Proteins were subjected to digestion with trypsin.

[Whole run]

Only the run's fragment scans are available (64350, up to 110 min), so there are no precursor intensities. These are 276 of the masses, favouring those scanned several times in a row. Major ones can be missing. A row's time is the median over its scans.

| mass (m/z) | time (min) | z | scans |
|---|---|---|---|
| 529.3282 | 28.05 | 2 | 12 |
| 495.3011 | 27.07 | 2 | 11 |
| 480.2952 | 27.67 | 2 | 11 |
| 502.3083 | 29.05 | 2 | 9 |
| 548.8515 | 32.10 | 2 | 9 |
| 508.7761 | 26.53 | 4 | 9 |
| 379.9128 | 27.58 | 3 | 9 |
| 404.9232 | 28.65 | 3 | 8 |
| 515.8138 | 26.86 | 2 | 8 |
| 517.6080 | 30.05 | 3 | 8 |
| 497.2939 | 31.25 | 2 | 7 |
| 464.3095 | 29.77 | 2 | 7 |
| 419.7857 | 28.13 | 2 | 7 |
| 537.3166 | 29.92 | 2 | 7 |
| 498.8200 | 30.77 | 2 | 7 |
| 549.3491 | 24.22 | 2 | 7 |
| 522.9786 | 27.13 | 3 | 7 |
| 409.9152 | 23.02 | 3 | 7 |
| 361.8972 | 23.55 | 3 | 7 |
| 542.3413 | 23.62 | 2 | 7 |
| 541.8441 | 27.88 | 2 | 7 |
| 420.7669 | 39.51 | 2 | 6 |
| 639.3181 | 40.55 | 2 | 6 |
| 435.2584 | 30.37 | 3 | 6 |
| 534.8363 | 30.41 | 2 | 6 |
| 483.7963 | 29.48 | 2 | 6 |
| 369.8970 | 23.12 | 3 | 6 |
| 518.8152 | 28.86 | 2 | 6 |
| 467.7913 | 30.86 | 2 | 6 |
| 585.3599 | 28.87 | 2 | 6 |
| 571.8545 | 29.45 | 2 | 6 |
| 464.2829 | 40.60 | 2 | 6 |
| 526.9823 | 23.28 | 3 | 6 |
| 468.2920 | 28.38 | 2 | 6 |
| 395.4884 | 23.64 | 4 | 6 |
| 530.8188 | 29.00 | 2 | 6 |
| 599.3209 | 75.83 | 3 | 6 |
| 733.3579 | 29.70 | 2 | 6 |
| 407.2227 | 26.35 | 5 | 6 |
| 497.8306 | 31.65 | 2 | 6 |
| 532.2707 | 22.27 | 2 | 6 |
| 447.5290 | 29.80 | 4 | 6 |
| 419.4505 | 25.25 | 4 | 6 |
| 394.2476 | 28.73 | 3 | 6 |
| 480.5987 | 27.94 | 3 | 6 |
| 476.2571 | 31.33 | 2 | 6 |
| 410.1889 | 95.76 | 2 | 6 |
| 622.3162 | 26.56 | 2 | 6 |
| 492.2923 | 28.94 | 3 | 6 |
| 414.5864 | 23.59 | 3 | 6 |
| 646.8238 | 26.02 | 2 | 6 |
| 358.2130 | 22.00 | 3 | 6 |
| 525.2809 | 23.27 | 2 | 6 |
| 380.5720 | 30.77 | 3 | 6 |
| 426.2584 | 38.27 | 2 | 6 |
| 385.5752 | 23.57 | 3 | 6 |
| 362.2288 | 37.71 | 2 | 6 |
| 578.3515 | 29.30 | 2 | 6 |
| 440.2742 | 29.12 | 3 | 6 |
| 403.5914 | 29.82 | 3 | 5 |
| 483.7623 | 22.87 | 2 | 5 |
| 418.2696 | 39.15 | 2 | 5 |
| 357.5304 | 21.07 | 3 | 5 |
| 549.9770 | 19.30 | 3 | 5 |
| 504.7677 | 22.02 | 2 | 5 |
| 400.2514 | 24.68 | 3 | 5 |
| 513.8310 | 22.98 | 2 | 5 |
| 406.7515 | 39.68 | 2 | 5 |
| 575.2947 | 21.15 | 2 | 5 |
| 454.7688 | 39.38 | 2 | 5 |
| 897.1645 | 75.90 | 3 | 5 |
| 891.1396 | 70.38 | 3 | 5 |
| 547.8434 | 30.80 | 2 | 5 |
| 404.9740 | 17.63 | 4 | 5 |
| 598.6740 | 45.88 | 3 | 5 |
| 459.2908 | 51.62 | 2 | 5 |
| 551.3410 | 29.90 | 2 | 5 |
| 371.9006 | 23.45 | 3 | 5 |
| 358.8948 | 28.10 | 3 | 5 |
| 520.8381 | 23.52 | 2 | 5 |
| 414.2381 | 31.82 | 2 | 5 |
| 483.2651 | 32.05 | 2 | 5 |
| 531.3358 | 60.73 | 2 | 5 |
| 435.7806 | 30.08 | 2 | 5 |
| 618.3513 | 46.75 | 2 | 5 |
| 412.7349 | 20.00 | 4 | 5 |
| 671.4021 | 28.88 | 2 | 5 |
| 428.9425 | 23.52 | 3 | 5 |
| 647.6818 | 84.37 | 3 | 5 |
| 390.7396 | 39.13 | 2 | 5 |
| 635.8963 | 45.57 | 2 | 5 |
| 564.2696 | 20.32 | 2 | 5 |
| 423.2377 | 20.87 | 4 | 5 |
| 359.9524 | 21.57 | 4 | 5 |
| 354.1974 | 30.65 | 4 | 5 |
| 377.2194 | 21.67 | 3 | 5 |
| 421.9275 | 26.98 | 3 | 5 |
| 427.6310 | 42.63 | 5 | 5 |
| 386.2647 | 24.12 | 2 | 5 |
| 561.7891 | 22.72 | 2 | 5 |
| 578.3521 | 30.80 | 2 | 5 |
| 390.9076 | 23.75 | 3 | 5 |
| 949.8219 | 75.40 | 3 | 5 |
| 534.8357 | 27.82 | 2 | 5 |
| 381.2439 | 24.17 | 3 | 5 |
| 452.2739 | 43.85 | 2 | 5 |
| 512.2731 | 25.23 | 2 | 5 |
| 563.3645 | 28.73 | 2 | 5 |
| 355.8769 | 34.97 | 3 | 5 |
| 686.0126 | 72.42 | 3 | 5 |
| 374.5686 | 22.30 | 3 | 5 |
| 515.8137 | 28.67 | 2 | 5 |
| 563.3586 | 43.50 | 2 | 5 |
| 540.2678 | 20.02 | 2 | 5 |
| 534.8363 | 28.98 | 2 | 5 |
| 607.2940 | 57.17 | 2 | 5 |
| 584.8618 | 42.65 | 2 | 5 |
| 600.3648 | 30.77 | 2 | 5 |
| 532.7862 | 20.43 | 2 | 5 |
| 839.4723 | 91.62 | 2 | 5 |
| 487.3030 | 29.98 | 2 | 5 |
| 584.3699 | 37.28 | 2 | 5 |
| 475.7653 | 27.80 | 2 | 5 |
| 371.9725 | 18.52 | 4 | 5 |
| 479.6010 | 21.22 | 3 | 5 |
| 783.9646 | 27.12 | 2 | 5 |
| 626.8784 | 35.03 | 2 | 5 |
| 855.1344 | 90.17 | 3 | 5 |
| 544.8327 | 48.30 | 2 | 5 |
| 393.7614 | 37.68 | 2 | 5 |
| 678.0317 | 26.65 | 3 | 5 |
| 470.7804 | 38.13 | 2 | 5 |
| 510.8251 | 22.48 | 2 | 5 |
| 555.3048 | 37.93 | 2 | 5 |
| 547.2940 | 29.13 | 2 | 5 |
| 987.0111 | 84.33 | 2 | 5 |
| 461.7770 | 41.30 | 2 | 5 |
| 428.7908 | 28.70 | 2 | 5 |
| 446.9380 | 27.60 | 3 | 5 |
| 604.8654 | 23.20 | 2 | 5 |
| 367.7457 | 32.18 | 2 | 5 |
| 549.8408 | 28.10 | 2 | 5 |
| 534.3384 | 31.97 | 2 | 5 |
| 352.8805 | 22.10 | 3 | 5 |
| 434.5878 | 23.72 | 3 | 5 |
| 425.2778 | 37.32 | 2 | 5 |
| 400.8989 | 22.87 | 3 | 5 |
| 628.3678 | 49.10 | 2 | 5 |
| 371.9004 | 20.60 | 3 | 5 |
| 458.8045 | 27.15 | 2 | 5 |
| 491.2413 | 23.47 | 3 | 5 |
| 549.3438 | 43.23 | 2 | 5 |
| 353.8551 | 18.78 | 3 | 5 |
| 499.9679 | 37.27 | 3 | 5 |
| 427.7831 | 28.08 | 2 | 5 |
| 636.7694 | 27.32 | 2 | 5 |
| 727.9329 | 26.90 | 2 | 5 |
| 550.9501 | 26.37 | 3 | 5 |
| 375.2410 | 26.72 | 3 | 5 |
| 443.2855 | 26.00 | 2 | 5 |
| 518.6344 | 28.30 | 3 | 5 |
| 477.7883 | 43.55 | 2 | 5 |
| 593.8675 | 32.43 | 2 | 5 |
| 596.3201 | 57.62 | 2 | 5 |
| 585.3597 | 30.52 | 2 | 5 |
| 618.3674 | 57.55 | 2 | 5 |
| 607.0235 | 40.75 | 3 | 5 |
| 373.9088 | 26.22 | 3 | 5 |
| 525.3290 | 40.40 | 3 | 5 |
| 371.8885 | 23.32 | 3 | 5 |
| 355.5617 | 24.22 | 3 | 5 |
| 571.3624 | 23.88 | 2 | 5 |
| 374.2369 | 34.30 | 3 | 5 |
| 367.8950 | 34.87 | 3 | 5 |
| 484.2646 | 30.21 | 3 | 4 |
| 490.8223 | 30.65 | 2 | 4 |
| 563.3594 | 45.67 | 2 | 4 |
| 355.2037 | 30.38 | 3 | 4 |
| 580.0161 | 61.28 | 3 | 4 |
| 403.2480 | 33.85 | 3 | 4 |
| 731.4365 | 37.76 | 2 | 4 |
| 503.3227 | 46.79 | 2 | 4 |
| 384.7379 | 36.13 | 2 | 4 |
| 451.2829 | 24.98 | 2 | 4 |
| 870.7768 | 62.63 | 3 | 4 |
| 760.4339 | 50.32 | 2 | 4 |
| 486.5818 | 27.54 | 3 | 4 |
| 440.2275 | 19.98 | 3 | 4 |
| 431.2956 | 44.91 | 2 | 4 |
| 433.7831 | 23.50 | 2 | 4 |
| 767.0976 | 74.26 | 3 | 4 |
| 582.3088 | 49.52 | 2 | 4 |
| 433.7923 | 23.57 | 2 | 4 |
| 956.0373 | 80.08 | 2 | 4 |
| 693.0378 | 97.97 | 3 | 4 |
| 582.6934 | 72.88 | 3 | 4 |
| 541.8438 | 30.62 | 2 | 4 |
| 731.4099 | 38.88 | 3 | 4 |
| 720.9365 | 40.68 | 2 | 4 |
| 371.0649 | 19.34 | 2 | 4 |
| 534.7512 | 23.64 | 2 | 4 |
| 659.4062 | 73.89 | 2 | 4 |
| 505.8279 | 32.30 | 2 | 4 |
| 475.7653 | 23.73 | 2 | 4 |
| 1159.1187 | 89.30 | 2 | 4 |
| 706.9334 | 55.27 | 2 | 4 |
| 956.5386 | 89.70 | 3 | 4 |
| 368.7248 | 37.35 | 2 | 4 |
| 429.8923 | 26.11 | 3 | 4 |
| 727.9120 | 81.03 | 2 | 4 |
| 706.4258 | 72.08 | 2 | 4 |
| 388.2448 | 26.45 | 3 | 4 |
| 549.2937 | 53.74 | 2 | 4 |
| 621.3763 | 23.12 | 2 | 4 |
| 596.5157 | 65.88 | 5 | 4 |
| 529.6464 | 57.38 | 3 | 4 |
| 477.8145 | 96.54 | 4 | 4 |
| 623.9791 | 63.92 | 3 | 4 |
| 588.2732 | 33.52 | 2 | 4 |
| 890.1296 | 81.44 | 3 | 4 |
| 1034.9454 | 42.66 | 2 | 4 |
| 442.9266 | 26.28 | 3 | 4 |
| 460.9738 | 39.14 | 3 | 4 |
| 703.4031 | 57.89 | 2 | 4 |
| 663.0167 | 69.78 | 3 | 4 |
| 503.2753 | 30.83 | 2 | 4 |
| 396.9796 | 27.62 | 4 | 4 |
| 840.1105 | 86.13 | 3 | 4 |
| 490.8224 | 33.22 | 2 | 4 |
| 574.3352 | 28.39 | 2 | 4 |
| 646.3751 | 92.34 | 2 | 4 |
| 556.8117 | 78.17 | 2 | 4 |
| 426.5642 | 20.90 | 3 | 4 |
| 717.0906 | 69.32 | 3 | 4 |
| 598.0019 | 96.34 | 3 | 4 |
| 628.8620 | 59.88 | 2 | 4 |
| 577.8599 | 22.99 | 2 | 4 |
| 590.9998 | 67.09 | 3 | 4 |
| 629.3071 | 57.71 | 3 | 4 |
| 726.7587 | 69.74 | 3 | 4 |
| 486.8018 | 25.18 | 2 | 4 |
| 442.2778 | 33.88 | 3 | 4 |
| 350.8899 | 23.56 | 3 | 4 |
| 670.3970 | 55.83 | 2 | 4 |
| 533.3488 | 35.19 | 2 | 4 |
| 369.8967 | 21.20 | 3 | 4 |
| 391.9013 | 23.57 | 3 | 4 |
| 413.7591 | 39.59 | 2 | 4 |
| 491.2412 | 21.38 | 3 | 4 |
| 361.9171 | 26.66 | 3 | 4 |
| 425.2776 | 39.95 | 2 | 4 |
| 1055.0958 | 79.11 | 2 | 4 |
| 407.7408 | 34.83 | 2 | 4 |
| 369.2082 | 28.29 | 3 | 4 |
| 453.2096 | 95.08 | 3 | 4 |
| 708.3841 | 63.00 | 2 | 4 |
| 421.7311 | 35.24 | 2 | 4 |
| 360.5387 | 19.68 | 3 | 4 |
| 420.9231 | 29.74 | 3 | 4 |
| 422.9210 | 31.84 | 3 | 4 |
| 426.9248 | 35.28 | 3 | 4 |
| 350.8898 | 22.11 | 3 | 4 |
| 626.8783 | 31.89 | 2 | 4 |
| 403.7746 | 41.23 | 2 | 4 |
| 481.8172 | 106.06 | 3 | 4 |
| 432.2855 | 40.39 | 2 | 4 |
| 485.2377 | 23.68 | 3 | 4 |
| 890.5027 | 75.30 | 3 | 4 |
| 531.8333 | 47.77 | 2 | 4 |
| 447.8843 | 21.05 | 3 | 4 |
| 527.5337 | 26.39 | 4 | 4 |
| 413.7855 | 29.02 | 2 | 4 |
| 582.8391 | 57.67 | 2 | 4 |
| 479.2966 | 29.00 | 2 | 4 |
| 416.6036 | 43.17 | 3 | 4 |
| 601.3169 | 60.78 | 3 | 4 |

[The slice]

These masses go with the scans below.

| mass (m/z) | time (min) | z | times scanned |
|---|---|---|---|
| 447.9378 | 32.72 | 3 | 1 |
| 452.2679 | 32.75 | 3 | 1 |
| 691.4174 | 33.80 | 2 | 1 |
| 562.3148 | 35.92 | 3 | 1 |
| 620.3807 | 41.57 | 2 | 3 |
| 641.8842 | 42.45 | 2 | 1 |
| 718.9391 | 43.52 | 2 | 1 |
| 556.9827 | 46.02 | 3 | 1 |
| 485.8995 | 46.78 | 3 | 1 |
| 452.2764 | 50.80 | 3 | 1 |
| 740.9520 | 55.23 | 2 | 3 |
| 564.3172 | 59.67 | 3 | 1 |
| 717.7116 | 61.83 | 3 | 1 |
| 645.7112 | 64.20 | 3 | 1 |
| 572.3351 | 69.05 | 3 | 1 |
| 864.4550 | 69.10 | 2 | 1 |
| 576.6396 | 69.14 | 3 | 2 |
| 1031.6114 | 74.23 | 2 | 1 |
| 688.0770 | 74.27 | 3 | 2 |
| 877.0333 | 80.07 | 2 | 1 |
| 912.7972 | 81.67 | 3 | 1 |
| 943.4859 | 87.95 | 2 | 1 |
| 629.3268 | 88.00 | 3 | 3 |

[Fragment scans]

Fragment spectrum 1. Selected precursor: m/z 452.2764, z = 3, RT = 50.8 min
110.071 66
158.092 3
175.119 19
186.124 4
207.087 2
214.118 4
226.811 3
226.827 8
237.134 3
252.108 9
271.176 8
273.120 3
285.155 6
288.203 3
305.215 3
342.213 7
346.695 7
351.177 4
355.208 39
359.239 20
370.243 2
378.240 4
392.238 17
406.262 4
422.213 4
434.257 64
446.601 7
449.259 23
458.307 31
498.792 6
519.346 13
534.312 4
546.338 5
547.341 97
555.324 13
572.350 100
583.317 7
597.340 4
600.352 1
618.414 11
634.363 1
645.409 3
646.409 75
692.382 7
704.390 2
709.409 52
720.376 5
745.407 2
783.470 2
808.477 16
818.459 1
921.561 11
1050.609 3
Interpreted peaks:
110.07: H immonium
158.09: y1-NH3
175.12: y1
186.12: int. NV-CO
214.12: int. NV
237.13: int. VH
252.11: int. HN
271.18: y2-NH3
285.16: int. NVA
288.20: y2
305.22: tag ion
342.21: y3-NH3
346.70: y6-NH3 2+
351.18: int. VHN
355.21: y6 2+
359.24: y3
392.24: b4 2+
406.26: a1
422.21: int. HNVA
434.26: b1
446.60: precursor-NH3 3+
449.26: b5 2+
458.31: y4
498.79: b6 2+
519.35: a2
534.31: b7 2+
547.34: b2
555.32: y5-NH3
572.35: y5
618.41: a3
646.41: b3
692.38: y6-NH3
709.41: y6
783.47: b4
808.48: y7
921.56: y8
Suggested sequence: (tmtpro)-ELVHNVALR
Estimated confidence: 0.99

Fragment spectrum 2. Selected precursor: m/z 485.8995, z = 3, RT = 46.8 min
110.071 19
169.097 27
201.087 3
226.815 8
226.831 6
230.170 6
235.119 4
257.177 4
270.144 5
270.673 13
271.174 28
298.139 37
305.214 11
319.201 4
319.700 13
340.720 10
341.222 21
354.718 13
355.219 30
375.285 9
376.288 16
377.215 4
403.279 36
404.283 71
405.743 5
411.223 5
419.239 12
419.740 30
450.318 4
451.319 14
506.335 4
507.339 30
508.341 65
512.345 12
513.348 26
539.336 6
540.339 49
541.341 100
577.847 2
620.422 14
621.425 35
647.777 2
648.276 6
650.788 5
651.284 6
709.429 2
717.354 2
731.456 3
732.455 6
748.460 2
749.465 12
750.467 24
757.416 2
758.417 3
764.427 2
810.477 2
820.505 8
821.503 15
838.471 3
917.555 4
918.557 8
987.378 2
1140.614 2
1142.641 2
Interpreted peaks: no assignments
Suggested sequence: unknown

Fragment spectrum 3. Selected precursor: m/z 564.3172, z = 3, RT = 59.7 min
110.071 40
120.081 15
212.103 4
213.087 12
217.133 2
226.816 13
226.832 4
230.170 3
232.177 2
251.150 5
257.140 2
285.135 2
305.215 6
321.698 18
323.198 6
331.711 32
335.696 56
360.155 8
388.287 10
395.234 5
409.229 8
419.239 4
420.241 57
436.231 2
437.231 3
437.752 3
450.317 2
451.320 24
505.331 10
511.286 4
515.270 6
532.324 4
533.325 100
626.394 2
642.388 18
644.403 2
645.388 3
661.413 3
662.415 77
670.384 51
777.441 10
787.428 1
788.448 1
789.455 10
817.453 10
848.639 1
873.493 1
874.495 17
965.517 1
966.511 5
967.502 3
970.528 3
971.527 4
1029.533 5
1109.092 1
Interpreted peaks:
110.07: H immonium
120.08: F immonium
212.10: int. PN
213.09: int. PD
251.15: int. IH
257.14: int. HF-CO
285.14: int. HF
305.22: tag ion
323.20: y3-NH3 2+
331.71: y3 2+
335.70: b3 2+
360.16: int. FPD
409.23: b4 2+
420.24: b1
437.75: y5 2+
451.32: y1
505.33: a2
511.29: y6 2+
515.27: b6 2+
533.33: b2
642.39: a3
644.40: y3-H2O
645.39: y3-NH3
662.42: y3
670.38: b3
777.44: y4
789.46: a4
817.45: b4
874.50: y5
1029.53: b6
Suggested sequence: (tmtpro)-DIHFPDPNK(tmtpro)
Estimated confidence: 0.99

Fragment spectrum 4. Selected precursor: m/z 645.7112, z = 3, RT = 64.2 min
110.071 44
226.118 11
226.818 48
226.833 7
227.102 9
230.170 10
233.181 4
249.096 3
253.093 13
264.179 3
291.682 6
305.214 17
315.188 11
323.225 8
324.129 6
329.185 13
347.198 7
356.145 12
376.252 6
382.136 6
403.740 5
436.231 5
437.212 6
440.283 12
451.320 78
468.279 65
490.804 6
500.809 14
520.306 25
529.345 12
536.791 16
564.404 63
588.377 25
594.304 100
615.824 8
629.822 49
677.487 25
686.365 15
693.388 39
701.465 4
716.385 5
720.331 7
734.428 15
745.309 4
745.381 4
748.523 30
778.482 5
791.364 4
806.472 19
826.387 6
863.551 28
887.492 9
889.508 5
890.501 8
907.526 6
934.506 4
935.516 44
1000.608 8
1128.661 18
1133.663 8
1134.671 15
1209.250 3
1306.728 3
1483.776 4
Interpreted peaks:
110.07: H immonium
226.12: int. PQ
253.09: int. HD
305.21: tag ion
324.13: int. HDA
382.14: int. EHD
437.21: int. HDAI
440.28: a1
451.32: y1
468.28: b1
500.81: y6 2+
536.79: b6 2+
564.40: y2
594.30: b7 2+
629.82: b8 2+
677.49: y3
686.37: b9 2+
693.39: b3
720.33: int. PQLEHD
734.43: y10 2+
748.52: y4
778.48: a4
806.47: b4
863.55: y5
907.53: a5
935.52: b5
1000.61: y6
Suggested sequence: (tmtpro)-YPQLEHDAIIK(tmtpro)
Estimated confidence: 0.99

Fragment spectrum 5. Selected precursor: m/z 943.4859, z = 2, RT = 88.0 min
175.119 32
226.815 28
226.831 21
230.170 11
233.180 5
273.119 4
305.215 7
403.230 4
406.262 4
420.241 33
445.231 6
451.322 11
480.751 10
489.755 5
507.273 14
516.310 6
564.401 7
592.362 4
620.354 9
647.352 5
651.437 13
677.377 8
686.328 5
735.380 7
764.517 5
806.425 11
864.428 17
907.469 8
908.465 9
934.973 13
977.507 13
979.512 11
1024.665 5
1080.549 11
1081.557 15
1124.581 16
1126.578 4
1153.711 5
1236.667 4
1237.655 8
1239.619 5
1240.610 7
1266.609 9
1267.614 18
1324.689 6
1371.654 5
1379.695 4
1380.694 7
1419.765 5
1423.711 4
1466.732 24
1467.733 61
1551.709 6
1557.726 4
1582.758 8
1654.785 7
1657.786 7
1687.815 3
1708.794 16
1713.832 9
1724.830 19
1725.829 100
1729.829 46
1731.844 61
Interpreted peaks:
175.12: y1
273.12: y2-NH3
305.22: tag ion
403.23: y3
420.24: b1
507.27: b2
516.31: y4
592.36: a3
620.35: b3
647.35: y5
677.38: b4
806.43: b5
907.47: b6
908.47: y7
934.97: precursor-NH3 2+
979.51: y8
1080.55: y9
1081.56: y9 isotope
1239.62: b9
1266.61: y11
1379.70: y12
1466.73: y13
Suggested sequence: (tmtpro)-DSLGETAFNMLLDR
Estimated confidence: 0.99

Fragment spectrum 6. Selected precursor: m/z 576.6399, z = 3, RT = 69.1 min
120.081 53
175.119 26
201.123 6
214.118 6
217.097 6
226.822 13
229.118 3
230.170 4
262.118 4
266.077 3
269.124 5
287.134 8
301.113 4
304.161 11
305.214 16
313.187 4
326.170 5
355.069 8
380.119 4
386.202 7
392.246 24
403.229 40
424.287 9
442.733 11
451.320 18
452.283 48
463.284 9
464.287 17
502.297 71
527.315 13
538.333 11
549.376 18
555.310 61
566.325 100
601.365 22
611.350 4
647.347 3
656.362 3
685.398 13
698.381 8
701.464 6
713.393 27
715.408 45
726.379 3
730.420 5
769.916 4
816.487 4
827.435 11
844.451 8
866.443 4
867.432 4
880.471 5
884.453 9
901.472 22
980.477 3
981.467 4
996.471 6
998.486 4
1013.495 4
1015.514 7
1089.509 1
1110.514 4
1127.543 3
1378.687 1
Interpreted peaks:
120.08: F immonium
175.12: y1
201.12: int. VE-CO
214.12: int. NV
229.12: int. VE
262.12: int. NF
287.13: y2-NH3
301.11: int. NGE
304.16: y2
305.21: tag ion
313.19: int. NVV
386.20: y3-NH3
403.23: y3
424.29: a1
452.28: b1
502.30: y4
538.33: a2
566.33: b2
601.37: y5
685.40: a3
698.38: y6-NH3
713.39: b3
715.41: y6
827.44: b4
844.45: y7
866.44: b5-H2O
867.43: b5-NH3
884.45: b5
901.47: y8
996.47: b6-NH3
998.49: y9-NH3
1013.50: b6
1015.51: y9
1110.51: b7-NH3
1127.54: b7
Suggested sequence: (tmtpro)-FNFNGENVVVER
Estimated confidence: 0.99

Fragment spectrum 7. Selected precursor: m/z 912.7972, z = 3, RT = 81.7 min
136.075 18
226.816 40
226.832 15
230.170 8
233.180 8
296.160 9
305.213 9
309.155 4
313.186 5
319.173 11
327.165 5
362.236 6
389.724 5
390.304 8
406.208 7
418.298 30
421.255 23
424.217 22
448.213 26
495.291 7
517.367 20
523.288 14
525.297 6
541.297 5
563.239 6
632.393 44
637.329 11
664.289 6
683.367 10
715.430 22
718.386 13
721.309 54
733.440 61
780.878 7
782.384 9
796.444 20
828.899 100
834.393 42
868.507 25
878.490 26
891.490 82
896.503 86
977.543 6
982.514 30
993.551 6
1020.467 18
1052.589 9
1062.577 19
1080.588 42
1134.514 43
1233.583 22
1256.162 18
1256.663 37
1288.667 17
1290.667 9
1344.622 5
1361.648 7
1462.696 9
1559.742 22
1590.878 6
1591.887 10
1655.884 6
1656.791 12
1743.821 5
Interpreted peaks:
136.08: Y immonium
296.16: int. PPT
305.21: tag ion
309.16: int. PTQ-H2O
319.17: y3
327.17: int. PTQ
390.30: a1
418.30: b1
424.22: int. PPTQ
448.21: y4
517.37: b2
523.29: int. PPTQV
563.24: y5
632.39: b3
637.33: int. PPTQVN
664.29: y6
715.43: b4-H2O
721.31: y7
733.44: b4
828.90: y15 2+
834.39: y8
868.51: a5
878.49: b5-H2O
896.50: b5
993.55: b6
1020.47: y9
1052.59: a7
1062.58: b7-H2O
1080.59: b7
1134.51: y10
1233.58: y11
1344.62: y12-NH3
1361.65: y12
1462.70: y13
1559.74: y14
1656.79: y15
1743.82: y16
Suggested sequence: (tmtpro)-LVDTYPSPPTQVNWLGTDESGR
Estimated confidence: 0.99

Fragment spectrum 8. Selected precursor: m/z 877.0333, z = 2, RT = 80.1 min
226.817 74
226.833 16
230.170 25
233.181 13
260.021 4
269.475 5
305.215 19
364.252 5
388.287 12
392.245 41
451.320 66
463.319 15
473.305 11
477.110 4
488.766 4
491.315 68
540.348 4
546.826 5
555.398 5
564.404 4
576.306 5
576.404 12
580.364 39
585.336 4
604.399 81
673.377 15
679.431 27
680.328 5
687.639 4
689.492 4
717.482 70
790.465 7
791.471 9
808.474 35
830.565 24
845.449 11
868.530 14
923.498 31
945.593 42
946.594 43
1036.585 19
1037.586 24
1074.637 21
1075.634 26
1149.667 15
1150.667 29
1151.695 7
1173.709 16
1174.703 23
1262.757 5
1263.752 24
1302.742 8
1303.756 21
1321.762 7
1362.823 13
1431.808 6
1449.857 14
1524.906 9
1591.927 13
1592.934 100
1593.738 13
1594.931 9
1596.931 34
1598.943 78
Interpreted peaks:
305.22: tag ion
451.32: y1
564.40: y2
679.43: b3
790.47: b4-NH3
868.53: precursor-NH3 2+
946.59: y6
1074.64: b7
1075.63: b7 isotope
1302.74: b9
Suggested sequence: (tmtpro)-RFAQAPVDLK(tmtpro)
Estimated confidence: 0.35

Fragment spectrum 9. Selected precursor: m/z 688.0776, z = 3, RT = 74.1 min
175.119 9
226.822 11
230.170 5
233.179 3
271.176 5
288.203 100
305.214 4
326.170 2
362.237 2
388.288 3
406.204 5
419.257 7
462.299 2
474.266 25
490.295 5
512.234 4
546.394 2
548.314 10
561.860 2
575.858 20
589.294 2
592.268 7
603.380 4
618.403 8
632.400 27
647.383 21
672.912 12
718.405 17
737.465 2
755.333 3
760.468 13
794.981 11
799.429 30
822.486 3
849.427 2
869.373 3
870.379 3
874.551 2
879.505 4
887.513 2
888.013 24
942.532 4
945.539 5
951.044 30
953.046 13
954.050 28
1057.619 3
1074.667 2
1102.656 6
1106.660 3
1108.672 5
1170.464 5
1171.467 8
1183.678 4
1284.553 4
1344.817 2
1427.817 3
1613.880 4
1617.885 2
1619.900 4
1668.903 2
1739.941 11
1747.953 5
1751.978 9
Interpreted peaks:
175.12: y1
271.18: y2-NH3
288.20: y2
305.21: tag ion
326.17: int. PLD
419.26: b1
462.30: a2
474.27: y4
490.30: b2
512.23: int. PLDAD
546.39: int. K(tmtpro)I
575.86: b5 2+
589.29: y5
603.38: b3
632.40: b6 2+
672.91: y9 2+
718.41: b4
737.47: b8 2+
794.98: b9 2+
799.43: y7
822.49: y12 2+
879.51: b11-NH3 2+
888.01: b11 2+
1344.82: y9
Suggested sequence: (tmtpro)-NALDK(tmtpro)IPLDADLR
Estimated confidence: 0.99

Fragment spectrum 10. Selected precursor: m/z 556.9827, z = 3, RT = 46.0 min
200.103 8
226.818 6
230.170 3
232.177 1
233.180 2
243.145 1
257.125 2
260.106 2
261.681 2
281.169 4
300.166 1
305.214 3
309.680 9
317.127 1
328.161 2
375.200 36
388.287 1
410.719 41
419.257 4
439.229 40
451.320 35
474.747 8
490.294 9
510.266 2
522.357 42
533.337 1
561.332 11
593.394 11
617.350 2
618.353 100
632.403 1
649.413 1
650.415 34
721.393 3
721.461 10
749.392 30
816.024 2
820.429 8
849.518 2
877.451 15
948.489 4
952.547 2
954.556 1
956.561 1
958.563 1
Interpreted peaks:
200.10: int. AAG
257.13: int. GAAG
260.11: int. AGM
261.68: y2 2+
305.21: tag ion
317.13: int. GMAG
419.26: b1
451.32: y1
490.29: b2
522.36: y2
533.34: a3
561.33: b3
593.39: y3
618.35: b4
632.40: y4-H2O
650.42: y4
721.39: a5
749.39: b5
820.43: b6
849.52: y7
877.45: b7
948.49: b8
Suggested sequence: (tmtpro)-NAAGMAGAAGAAK(tmtpro)
Estimated confidence: 0.99

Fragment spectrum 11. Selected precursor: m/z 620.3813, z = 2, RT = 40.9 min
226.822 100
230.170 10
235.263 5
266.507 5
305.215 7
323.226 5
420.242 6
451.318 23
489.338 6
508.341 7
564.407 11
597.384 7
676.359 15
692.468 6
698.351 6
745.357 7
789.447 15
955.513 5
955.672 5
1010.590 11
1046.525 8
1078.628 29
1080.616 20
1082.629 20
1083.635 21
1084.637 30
Interpreted peaks:
305.22: tag ion
420.24: b1
451.32: y1
564.41: y2
676.36: b5
692.47: y4
789.45: b6
Suggested sequence: (tmtpro)-DAGGAIK(tmtpro)
Estimated confidence: 0.65

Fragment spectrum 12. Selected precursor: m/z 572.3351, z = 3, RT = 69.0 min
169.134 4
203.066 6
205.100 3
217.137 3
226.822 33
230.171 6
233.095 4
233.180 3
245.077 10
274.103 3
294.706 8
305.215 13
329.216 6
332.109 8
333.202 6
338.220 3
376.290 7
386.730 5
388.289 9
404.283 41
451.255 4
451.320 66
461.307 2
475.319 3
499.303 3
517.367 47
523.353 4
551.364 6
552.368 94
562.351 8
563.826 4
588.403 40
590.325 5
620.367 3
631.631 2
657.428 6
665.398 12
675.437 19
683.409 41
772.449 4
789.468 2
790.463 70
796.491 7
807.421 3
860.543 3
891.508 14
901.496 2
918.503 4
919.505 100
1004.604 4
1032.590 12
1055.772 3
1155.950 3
Interpreted peaks:
203.07: int. SD
205.10: int. MT-CO
233.10: int. MT
245.08: int. DE
274.10: int. ASD
305.22: tag ion
332.11: int. SDE
333.20: y3-H2O 2+
376.29: a1
404.28: b1
451.32: y1
517.37: b2
552.37: y2
588.40: b3
657.43: b4-H2O
665.40: y3-H2O
675.44: b4
683.41: y3
772.45: b5-H2O
790.46: b5
796.49: y4
891.51: a6
901.50: b6-H2O
919.51: b6
1032.59: b7
Suggested sequence: (tmtpro)-VIASDELMTK(tmtpro)
Estimated confidence: 0.99

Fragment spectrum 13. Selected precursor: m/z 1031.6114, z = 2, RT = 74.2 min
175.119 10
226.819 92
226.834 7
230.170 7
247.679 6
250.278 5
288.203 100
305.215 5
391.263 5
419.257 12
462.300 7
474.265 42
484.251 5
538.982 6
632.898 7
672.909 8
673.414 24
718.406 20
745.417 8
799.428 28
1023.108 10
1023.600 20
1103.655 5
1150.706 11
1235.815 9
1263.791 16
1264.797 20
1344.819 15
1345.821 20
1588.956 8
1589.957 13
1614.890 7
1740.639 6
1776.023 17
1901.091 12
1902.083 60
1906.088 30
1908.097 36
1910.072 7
The same neutral mass as scan 9, at another charge and at about the same time. Recurring here: scan 9's b1, b4, y1, y2, y4, y7, y9 and y9 2+.
Interpreted peaks:
175.12: y1
288.20: y2
305.22: tag ion
391.26: a1
419.26: b1
462.30: a2
474.27: y4
672.91: y9 2+
718.41: b4
799.43: y7
1150.71: b5
1263.79: b6
1264.80: b6 isotope
1344.82: y9
1345.82: y9 isotope
1588.96: b9
1589.96: b9 isotope
Suggested sequence: (tmtpro)-NALDK(tmtpro)IPLDADLR
Estimated confidence: 0.99

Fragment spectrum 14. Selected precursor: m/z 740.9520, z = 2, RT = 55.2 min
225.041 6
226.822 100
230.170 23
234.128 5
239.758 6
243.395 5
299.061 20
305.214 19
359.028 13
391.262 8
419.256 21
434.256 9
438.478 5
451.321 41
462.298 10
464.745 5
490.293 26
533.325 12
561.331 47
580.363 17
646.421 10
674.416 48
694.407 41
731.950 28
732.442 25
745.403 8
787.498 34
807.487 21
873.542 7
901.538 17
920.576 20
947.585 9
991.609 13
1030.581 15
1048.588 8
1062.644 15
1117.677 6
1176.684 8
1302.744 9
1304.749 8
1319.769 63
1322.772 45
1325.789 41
Interpreted peaks:
305.21: tag ion
391.26: a1
419.26: b1
451.32: y1
462.30: a2
490.29: b2
561.33: b3
580.36: y2
646.42: a4
674.42: b4
694.41: y3
731.95: precursor-H2O 2+
732.44: precursor-NH3 2+
787.50: b5
807.49: y4
873.54: a6
901.54: b6
920.58: y5
991.61: y6
1030.58: b7
1062.64: y7
Suggested sequence: (tmtpro)-NAALLNEK(tmtpro)
Estimated confidence: 0.99

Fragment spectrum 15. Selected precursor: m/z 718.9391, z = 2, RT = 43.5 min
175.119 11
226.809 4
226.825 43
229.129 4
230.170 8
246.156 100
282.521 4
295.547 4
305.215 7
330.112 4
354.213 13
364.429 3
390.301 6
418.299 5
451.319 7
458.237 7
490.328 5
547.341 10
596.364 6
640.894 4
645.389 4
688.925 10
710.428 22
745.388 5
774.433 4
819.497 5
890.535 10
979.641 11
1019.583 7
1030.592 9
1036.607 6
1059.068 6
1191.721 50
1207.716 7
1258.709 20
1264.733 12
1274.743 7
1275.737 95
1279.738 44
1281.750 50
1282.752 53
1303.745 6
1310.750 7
Interpreted peaks:
175.12: y1
229.13: y2-NH3
246.16: y2
305.22: tag ion
390.30: a1
418.30: b1
458.24: y4
547.34: b2
596.36: b5 2+
645.39: int. K(tmtpro)PD
710.43: precursor-NH3 2+
774.43: int. EK(tmtpro)PD
890.54: y5
979.64: b3
1019.58: y6
1191.72: b5
Suggested sequence: (tmtpro)-LEK(tmtpro)PDAR
Estimated confidence: 0.60

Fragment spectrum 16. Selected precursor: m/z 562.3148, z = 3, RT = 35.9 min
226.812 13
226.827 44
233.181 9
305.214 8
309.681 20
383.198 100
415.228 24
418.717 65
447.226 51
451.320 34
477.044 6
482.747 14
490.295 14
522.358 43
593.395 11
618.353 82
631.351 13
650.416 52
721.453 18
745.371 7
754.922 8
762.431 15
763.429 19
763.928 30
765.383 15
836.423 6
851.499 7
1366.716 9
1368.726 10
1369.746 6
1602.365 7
Compared with scan 10, this peptide measures about 16.00 Da heavier. Recurring here: scan 10's b2, b4, y1, y2, y3 and y4. Shifted by that mass: that scan's b5 to 765.38, b6 to 836.42.
Interpreted peaks:
305.21: tag ion
451.32: y1
490.30: b2
522.36: y2
593.40: y3
618.35: b4
650.42: y4
721.45: y5
765.38: b5
836.42: b6
Suggested sequence: (tmtpro)-NAAGM(ox)AGAAGAAK(tmtpro)
Estimated confidence: 0.99

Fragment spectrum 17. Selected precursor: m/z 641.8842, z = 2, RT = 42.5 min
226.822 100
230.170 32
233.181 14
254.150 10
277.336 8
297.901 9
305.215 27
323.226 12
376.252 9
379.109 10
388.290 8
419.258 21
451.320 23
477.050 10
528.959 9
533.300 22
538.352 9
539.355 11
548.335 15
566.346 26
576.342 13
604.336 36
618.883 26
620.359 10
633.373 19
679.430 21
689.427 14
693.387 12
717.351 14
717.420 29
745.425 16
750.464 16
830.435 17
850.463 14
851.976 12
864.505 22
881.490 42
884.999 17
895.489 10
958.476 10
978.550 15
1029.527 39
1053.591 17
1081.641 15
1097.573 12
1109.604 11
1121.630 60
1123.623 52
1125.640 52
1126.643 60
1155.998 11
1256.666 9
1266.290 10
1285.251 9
Interpreted peaks:
305.22: tag ion
419.26: b2
451.32: y1
548.34: y2-H2O
566.35: y2
576.34: a5
604.34: b5
633.37: precursor-NH3 2+
679.43: y3
689.43: a6
717.42: b6
864.51: y6
Suggested sequence: (tmtpro)-GGAGGIDK(tmtpro)
Estimated confidence: 0.95

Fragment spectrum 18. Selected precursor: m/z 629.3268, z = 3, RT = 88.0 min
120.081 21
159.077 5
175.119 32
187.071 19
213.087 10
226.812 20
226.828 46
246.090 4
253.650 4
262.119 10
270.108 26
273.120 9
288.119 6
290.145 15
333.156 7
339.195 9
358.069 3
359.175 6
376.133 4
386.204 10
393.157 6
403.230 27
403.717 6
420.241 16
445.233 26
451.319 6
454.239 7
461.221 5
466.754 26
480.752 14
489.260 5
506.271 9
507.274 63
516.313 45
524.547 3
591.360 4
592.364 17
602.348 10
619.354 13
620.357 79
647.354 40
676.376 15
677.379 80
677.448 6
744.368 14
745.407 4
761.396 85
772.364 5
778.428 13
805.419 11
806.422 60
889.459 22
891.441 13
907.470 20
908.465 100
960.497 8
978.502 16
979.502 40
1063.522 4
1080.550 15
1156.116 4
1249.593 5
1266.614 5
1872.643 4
The same neutral mass as scan 5, in a different charge state and at about the same time. Shared peaks include scan 5's y1, y3, y4, y5, y7, y8, y9 and y11.
Interpreted peaks:
120.08: F immonium
159.08: int. GE-CO
175.12: y1
187.07: int. GE
246.09: int. NM
262.12: int. FN
270.11: int. GET-H2O
273.12: y2-NH3
288.12: int. GET
290.15: y2
333.16: int. AFN
359.18: int. NML
386.20: y3-NH3
393.16: int. FNM
403.23: y3
420.24: b1
489.26: b2-H2O
507.27: b2
516.31: y4
592.36: a3
602.35: b3-H2O
620.36: b3
647.35: y5
677.38: b4
744.37: y6-NH3
761.40: y6
778.43: a5
806.42: b5
889.46: b6-H2O
891.44: y7-NH3
907.47: b6
908.47: y7
960.50: b7-H2O
978.50: b7
979.50: y8
1063.52: y9-NH3
1080.55: y9
1249.59: y11-NH3
1266.61: y11
Suggested sequence: (tmtpro)-DSLGETAFNMLLDR
Estimated confidence: 0.99

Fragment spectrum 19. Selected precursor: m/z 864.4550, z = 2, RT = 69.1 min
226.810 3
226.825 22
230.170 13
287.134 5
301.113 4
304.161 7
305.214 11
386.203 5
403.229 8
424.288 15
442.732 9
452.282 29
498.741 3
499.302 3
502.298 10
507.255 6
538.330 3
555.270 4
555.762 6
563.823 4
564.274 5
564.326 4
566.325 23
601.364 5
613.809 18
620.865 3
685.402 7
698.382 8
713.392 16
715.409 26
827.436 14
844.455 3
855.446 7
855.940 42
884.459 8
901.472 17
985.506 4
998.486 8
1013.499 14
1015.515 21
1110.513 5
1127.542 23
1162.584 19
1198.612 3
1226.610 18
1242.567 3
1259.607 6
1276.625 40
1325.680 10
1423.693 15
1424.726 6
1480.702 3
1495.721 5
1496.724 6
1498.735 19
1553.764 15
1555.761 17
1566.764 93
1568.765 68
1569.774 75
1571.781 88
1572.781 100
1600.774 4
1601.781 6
Same neutral mass as scan 6, at another charge and at about the same time. Shared peaks include that scan's y2, y3, y4, y5, y6, y7, y8 and y9.
Interpreted peaks:
287.13: y2-NH3
301.11: int. NGE
304.16: y2
305.21: tag ion
386.20: y3-NH3
403.23: y3
424.29: a1
452.28: b1
502.30: y4
538.33: a2
566.33: b2
601.36: y5
685.40: a3
698.38: y6-NH3
713.39: b3
715.41: y6
827.44: b4
844.46: y7
855.45: precursor-H2O 2+
855.94: precursor-NH3 2+
884.46: b5
901.47: y8
985.51: a6
998.49: y9-NH3
1013.50: b6
1015.52: y9
1110.51: b7-NH3
1127.54: b7
1162.58: y10
1198.61: a8
1226.61: b8
1259.61: y11-NH3
1276.63: y11
1325.68: b9
Suggested sequence: (tmtpro)-FNFNGENVVVER
Estimated confidence: 0.99

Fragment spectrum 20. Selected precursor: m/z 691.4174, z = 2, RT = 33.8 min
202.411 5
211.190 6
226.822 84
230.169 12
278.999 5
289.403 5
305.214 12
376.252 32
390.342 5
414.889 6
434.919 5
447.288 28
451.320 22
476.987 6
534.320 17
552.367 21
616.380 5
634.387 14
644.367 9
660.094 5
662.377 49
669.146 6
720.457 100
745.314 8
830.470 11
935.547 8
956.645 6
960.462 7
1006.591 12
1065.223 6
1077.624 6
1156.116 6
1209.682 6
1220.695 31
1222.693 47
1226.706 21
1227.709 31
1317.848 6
Interpreted peaks:
305.21: tag ion
376.25: b1
447.29: b2
451.32: y1
534.32: b3
552.37: y2
634.39: a4
644.37: b4-H2O
662.38: b4
720.46: y4
830.47: b6
935.55: y6
1006.59: y7
Suggested sequence: (tmtpro)-AASQPATK(tmtpro)
Estimated confidence: 0.99

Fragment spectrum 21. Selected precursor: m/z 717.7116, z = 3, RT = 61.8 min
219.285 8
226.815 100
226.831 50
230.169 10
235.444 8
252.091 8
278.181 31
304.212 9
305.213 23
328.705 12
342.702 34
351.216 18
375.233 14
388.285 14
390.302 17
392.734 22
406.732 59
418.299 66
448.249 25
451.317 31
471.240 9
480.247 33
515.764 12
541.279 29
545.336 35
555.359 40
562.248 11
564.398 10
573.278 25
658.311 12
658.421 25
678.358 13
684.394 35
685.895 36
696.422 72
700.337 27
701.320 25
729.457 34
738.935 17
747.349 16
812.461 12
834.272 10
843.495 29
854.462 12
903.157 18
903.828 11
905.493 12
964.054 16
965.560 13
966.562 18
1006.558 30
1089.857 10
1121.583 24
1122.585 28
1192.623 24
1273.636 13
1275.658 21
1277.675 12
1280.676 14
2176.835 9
Interpreted peaks:
278.18: b2 2+
305.21: tag ion
342.70: b3 2+
375.23: y3
390.30: a1
406.73: b4 2+
418.30: b1
471.24: b5-H2O 2+
480.25: b5 2+
515.76: b6 2+
545.34: y5
555.36: b2
573.28: b7 2+
658.42: y6
684.39: b3
729.46: y7
747.35: b10 2+
812.46: b4
843.50: y8
1006.56: y9
1121.58: y10
1122.59: y10 isotope
1192.62: y11
1275.66: y12-CH4SO
Suggested sequence: (tmtpro)-LHEQM(ox)ADYNALGITVR
Estimated confidence: 0.99

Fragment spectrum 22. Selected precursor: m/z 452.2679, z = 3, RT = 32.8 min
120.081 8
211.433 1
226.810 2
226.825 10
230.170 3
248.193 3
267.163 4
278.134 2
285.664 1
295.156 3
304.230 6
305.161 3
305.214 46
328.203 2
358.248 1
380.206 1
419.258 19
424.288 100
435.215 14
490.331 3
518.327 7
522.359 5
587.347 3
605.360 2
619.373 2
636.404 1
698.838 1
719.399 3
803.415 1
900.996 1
Interpreted peaks:
305.21: tag ion
419.26: b1
490.33: a2
518.33: b2
522.36: y2
587.35: b3-H2O
605.36: b3
619.37: y3-NH3
636.40: y3
719.40: b4
Suggested sequence: (tmtpro)-NVSNNAK(tmtpro)
Estimated confidence: 0.99

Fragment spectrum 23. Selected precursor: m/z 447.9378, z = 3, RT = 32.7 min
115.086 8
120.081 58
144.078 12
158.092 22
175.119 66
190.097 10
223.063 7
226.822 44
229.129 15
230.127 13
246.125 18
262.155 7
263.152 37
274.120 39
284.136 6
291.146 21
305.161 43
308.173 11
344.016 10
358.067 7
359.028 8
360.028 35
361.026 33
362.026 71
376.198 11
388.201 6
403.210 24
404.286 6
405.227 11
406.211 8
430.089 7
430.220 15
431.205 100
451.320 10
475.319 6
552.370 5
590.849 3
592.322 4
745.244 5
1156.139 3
Interpreted peaks: no assignments
Suggested sequence: no reliable match

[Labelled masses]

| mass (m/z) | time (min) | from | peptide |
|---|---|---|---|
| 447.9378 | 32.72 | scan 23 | not assigned |
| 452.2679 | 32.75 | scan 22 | (tmtpro)-NVSNNAK(tmtpro) |
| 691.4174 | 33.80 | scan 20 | (tmtpro)-AASQPATK(tmtpro) |
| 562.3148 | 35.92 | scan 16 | (tmtpro)-NAAGM(ox)AGAAGAAK(tmtpro) |
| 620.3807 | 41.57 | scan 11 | (tmtpro)-DAGGAIK(tmtpro) (uncertain) |
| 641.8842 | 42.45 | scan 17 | (tmtpro)-GGAGGIDK(tmtpro) |
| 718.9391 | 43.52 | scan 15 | (tmtpro)-LEK(tmtpro)PDAR (uncertain) |
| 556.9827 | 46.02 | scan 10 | (tmtpro)-NAAGMAGAAGAAK(tmtpro) |
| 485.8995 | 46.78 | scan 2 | not assigned |
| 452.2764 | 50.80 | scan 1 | (tmtpro)-ELVHNVALR |
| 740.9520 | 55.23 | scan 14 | (tmtpro)-NAALLNEK(tmtpro) |
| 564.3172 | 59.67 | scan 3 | (tmtpro)-DIHFPDPNK(tmtpro) |
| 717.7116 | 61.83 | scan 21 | (tmtpro)-LHEQM(ox)ADYNALGITVR |
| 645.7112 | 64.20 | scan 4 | (tmtpro)-YPQLEHDAIIK(tmtpro) |
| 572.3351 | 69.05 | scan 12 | (tmtpro)-VIASDELMTK(tmtpro) |
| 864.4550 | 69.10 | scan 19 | (tmtpro)-FNFNGENVVVER |
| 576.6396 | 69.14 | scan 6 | (tmtpro)-FNFNGENVVVER |
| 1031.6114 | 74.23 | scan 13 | (tmtpro)-NALDK(tmtpro)IPLDADLR |
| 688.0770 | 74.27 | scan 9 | (tmtpro)-NALDK(tmtpro)IPLDADLR |
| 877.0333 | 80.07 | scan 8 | (tmtpro)-RFAQAPVDLK(tmtpro) (only a guess) |
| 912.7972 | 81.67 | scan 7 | (tmtpro)-LVDTYPSPPTQVNWLGTDESGR |
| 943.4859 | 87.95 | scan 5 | (tmtpro)-DSLGETAFNMLLDR |
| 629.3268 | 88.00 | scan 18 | (tmtpro)-DSLGETAFNMLLDR |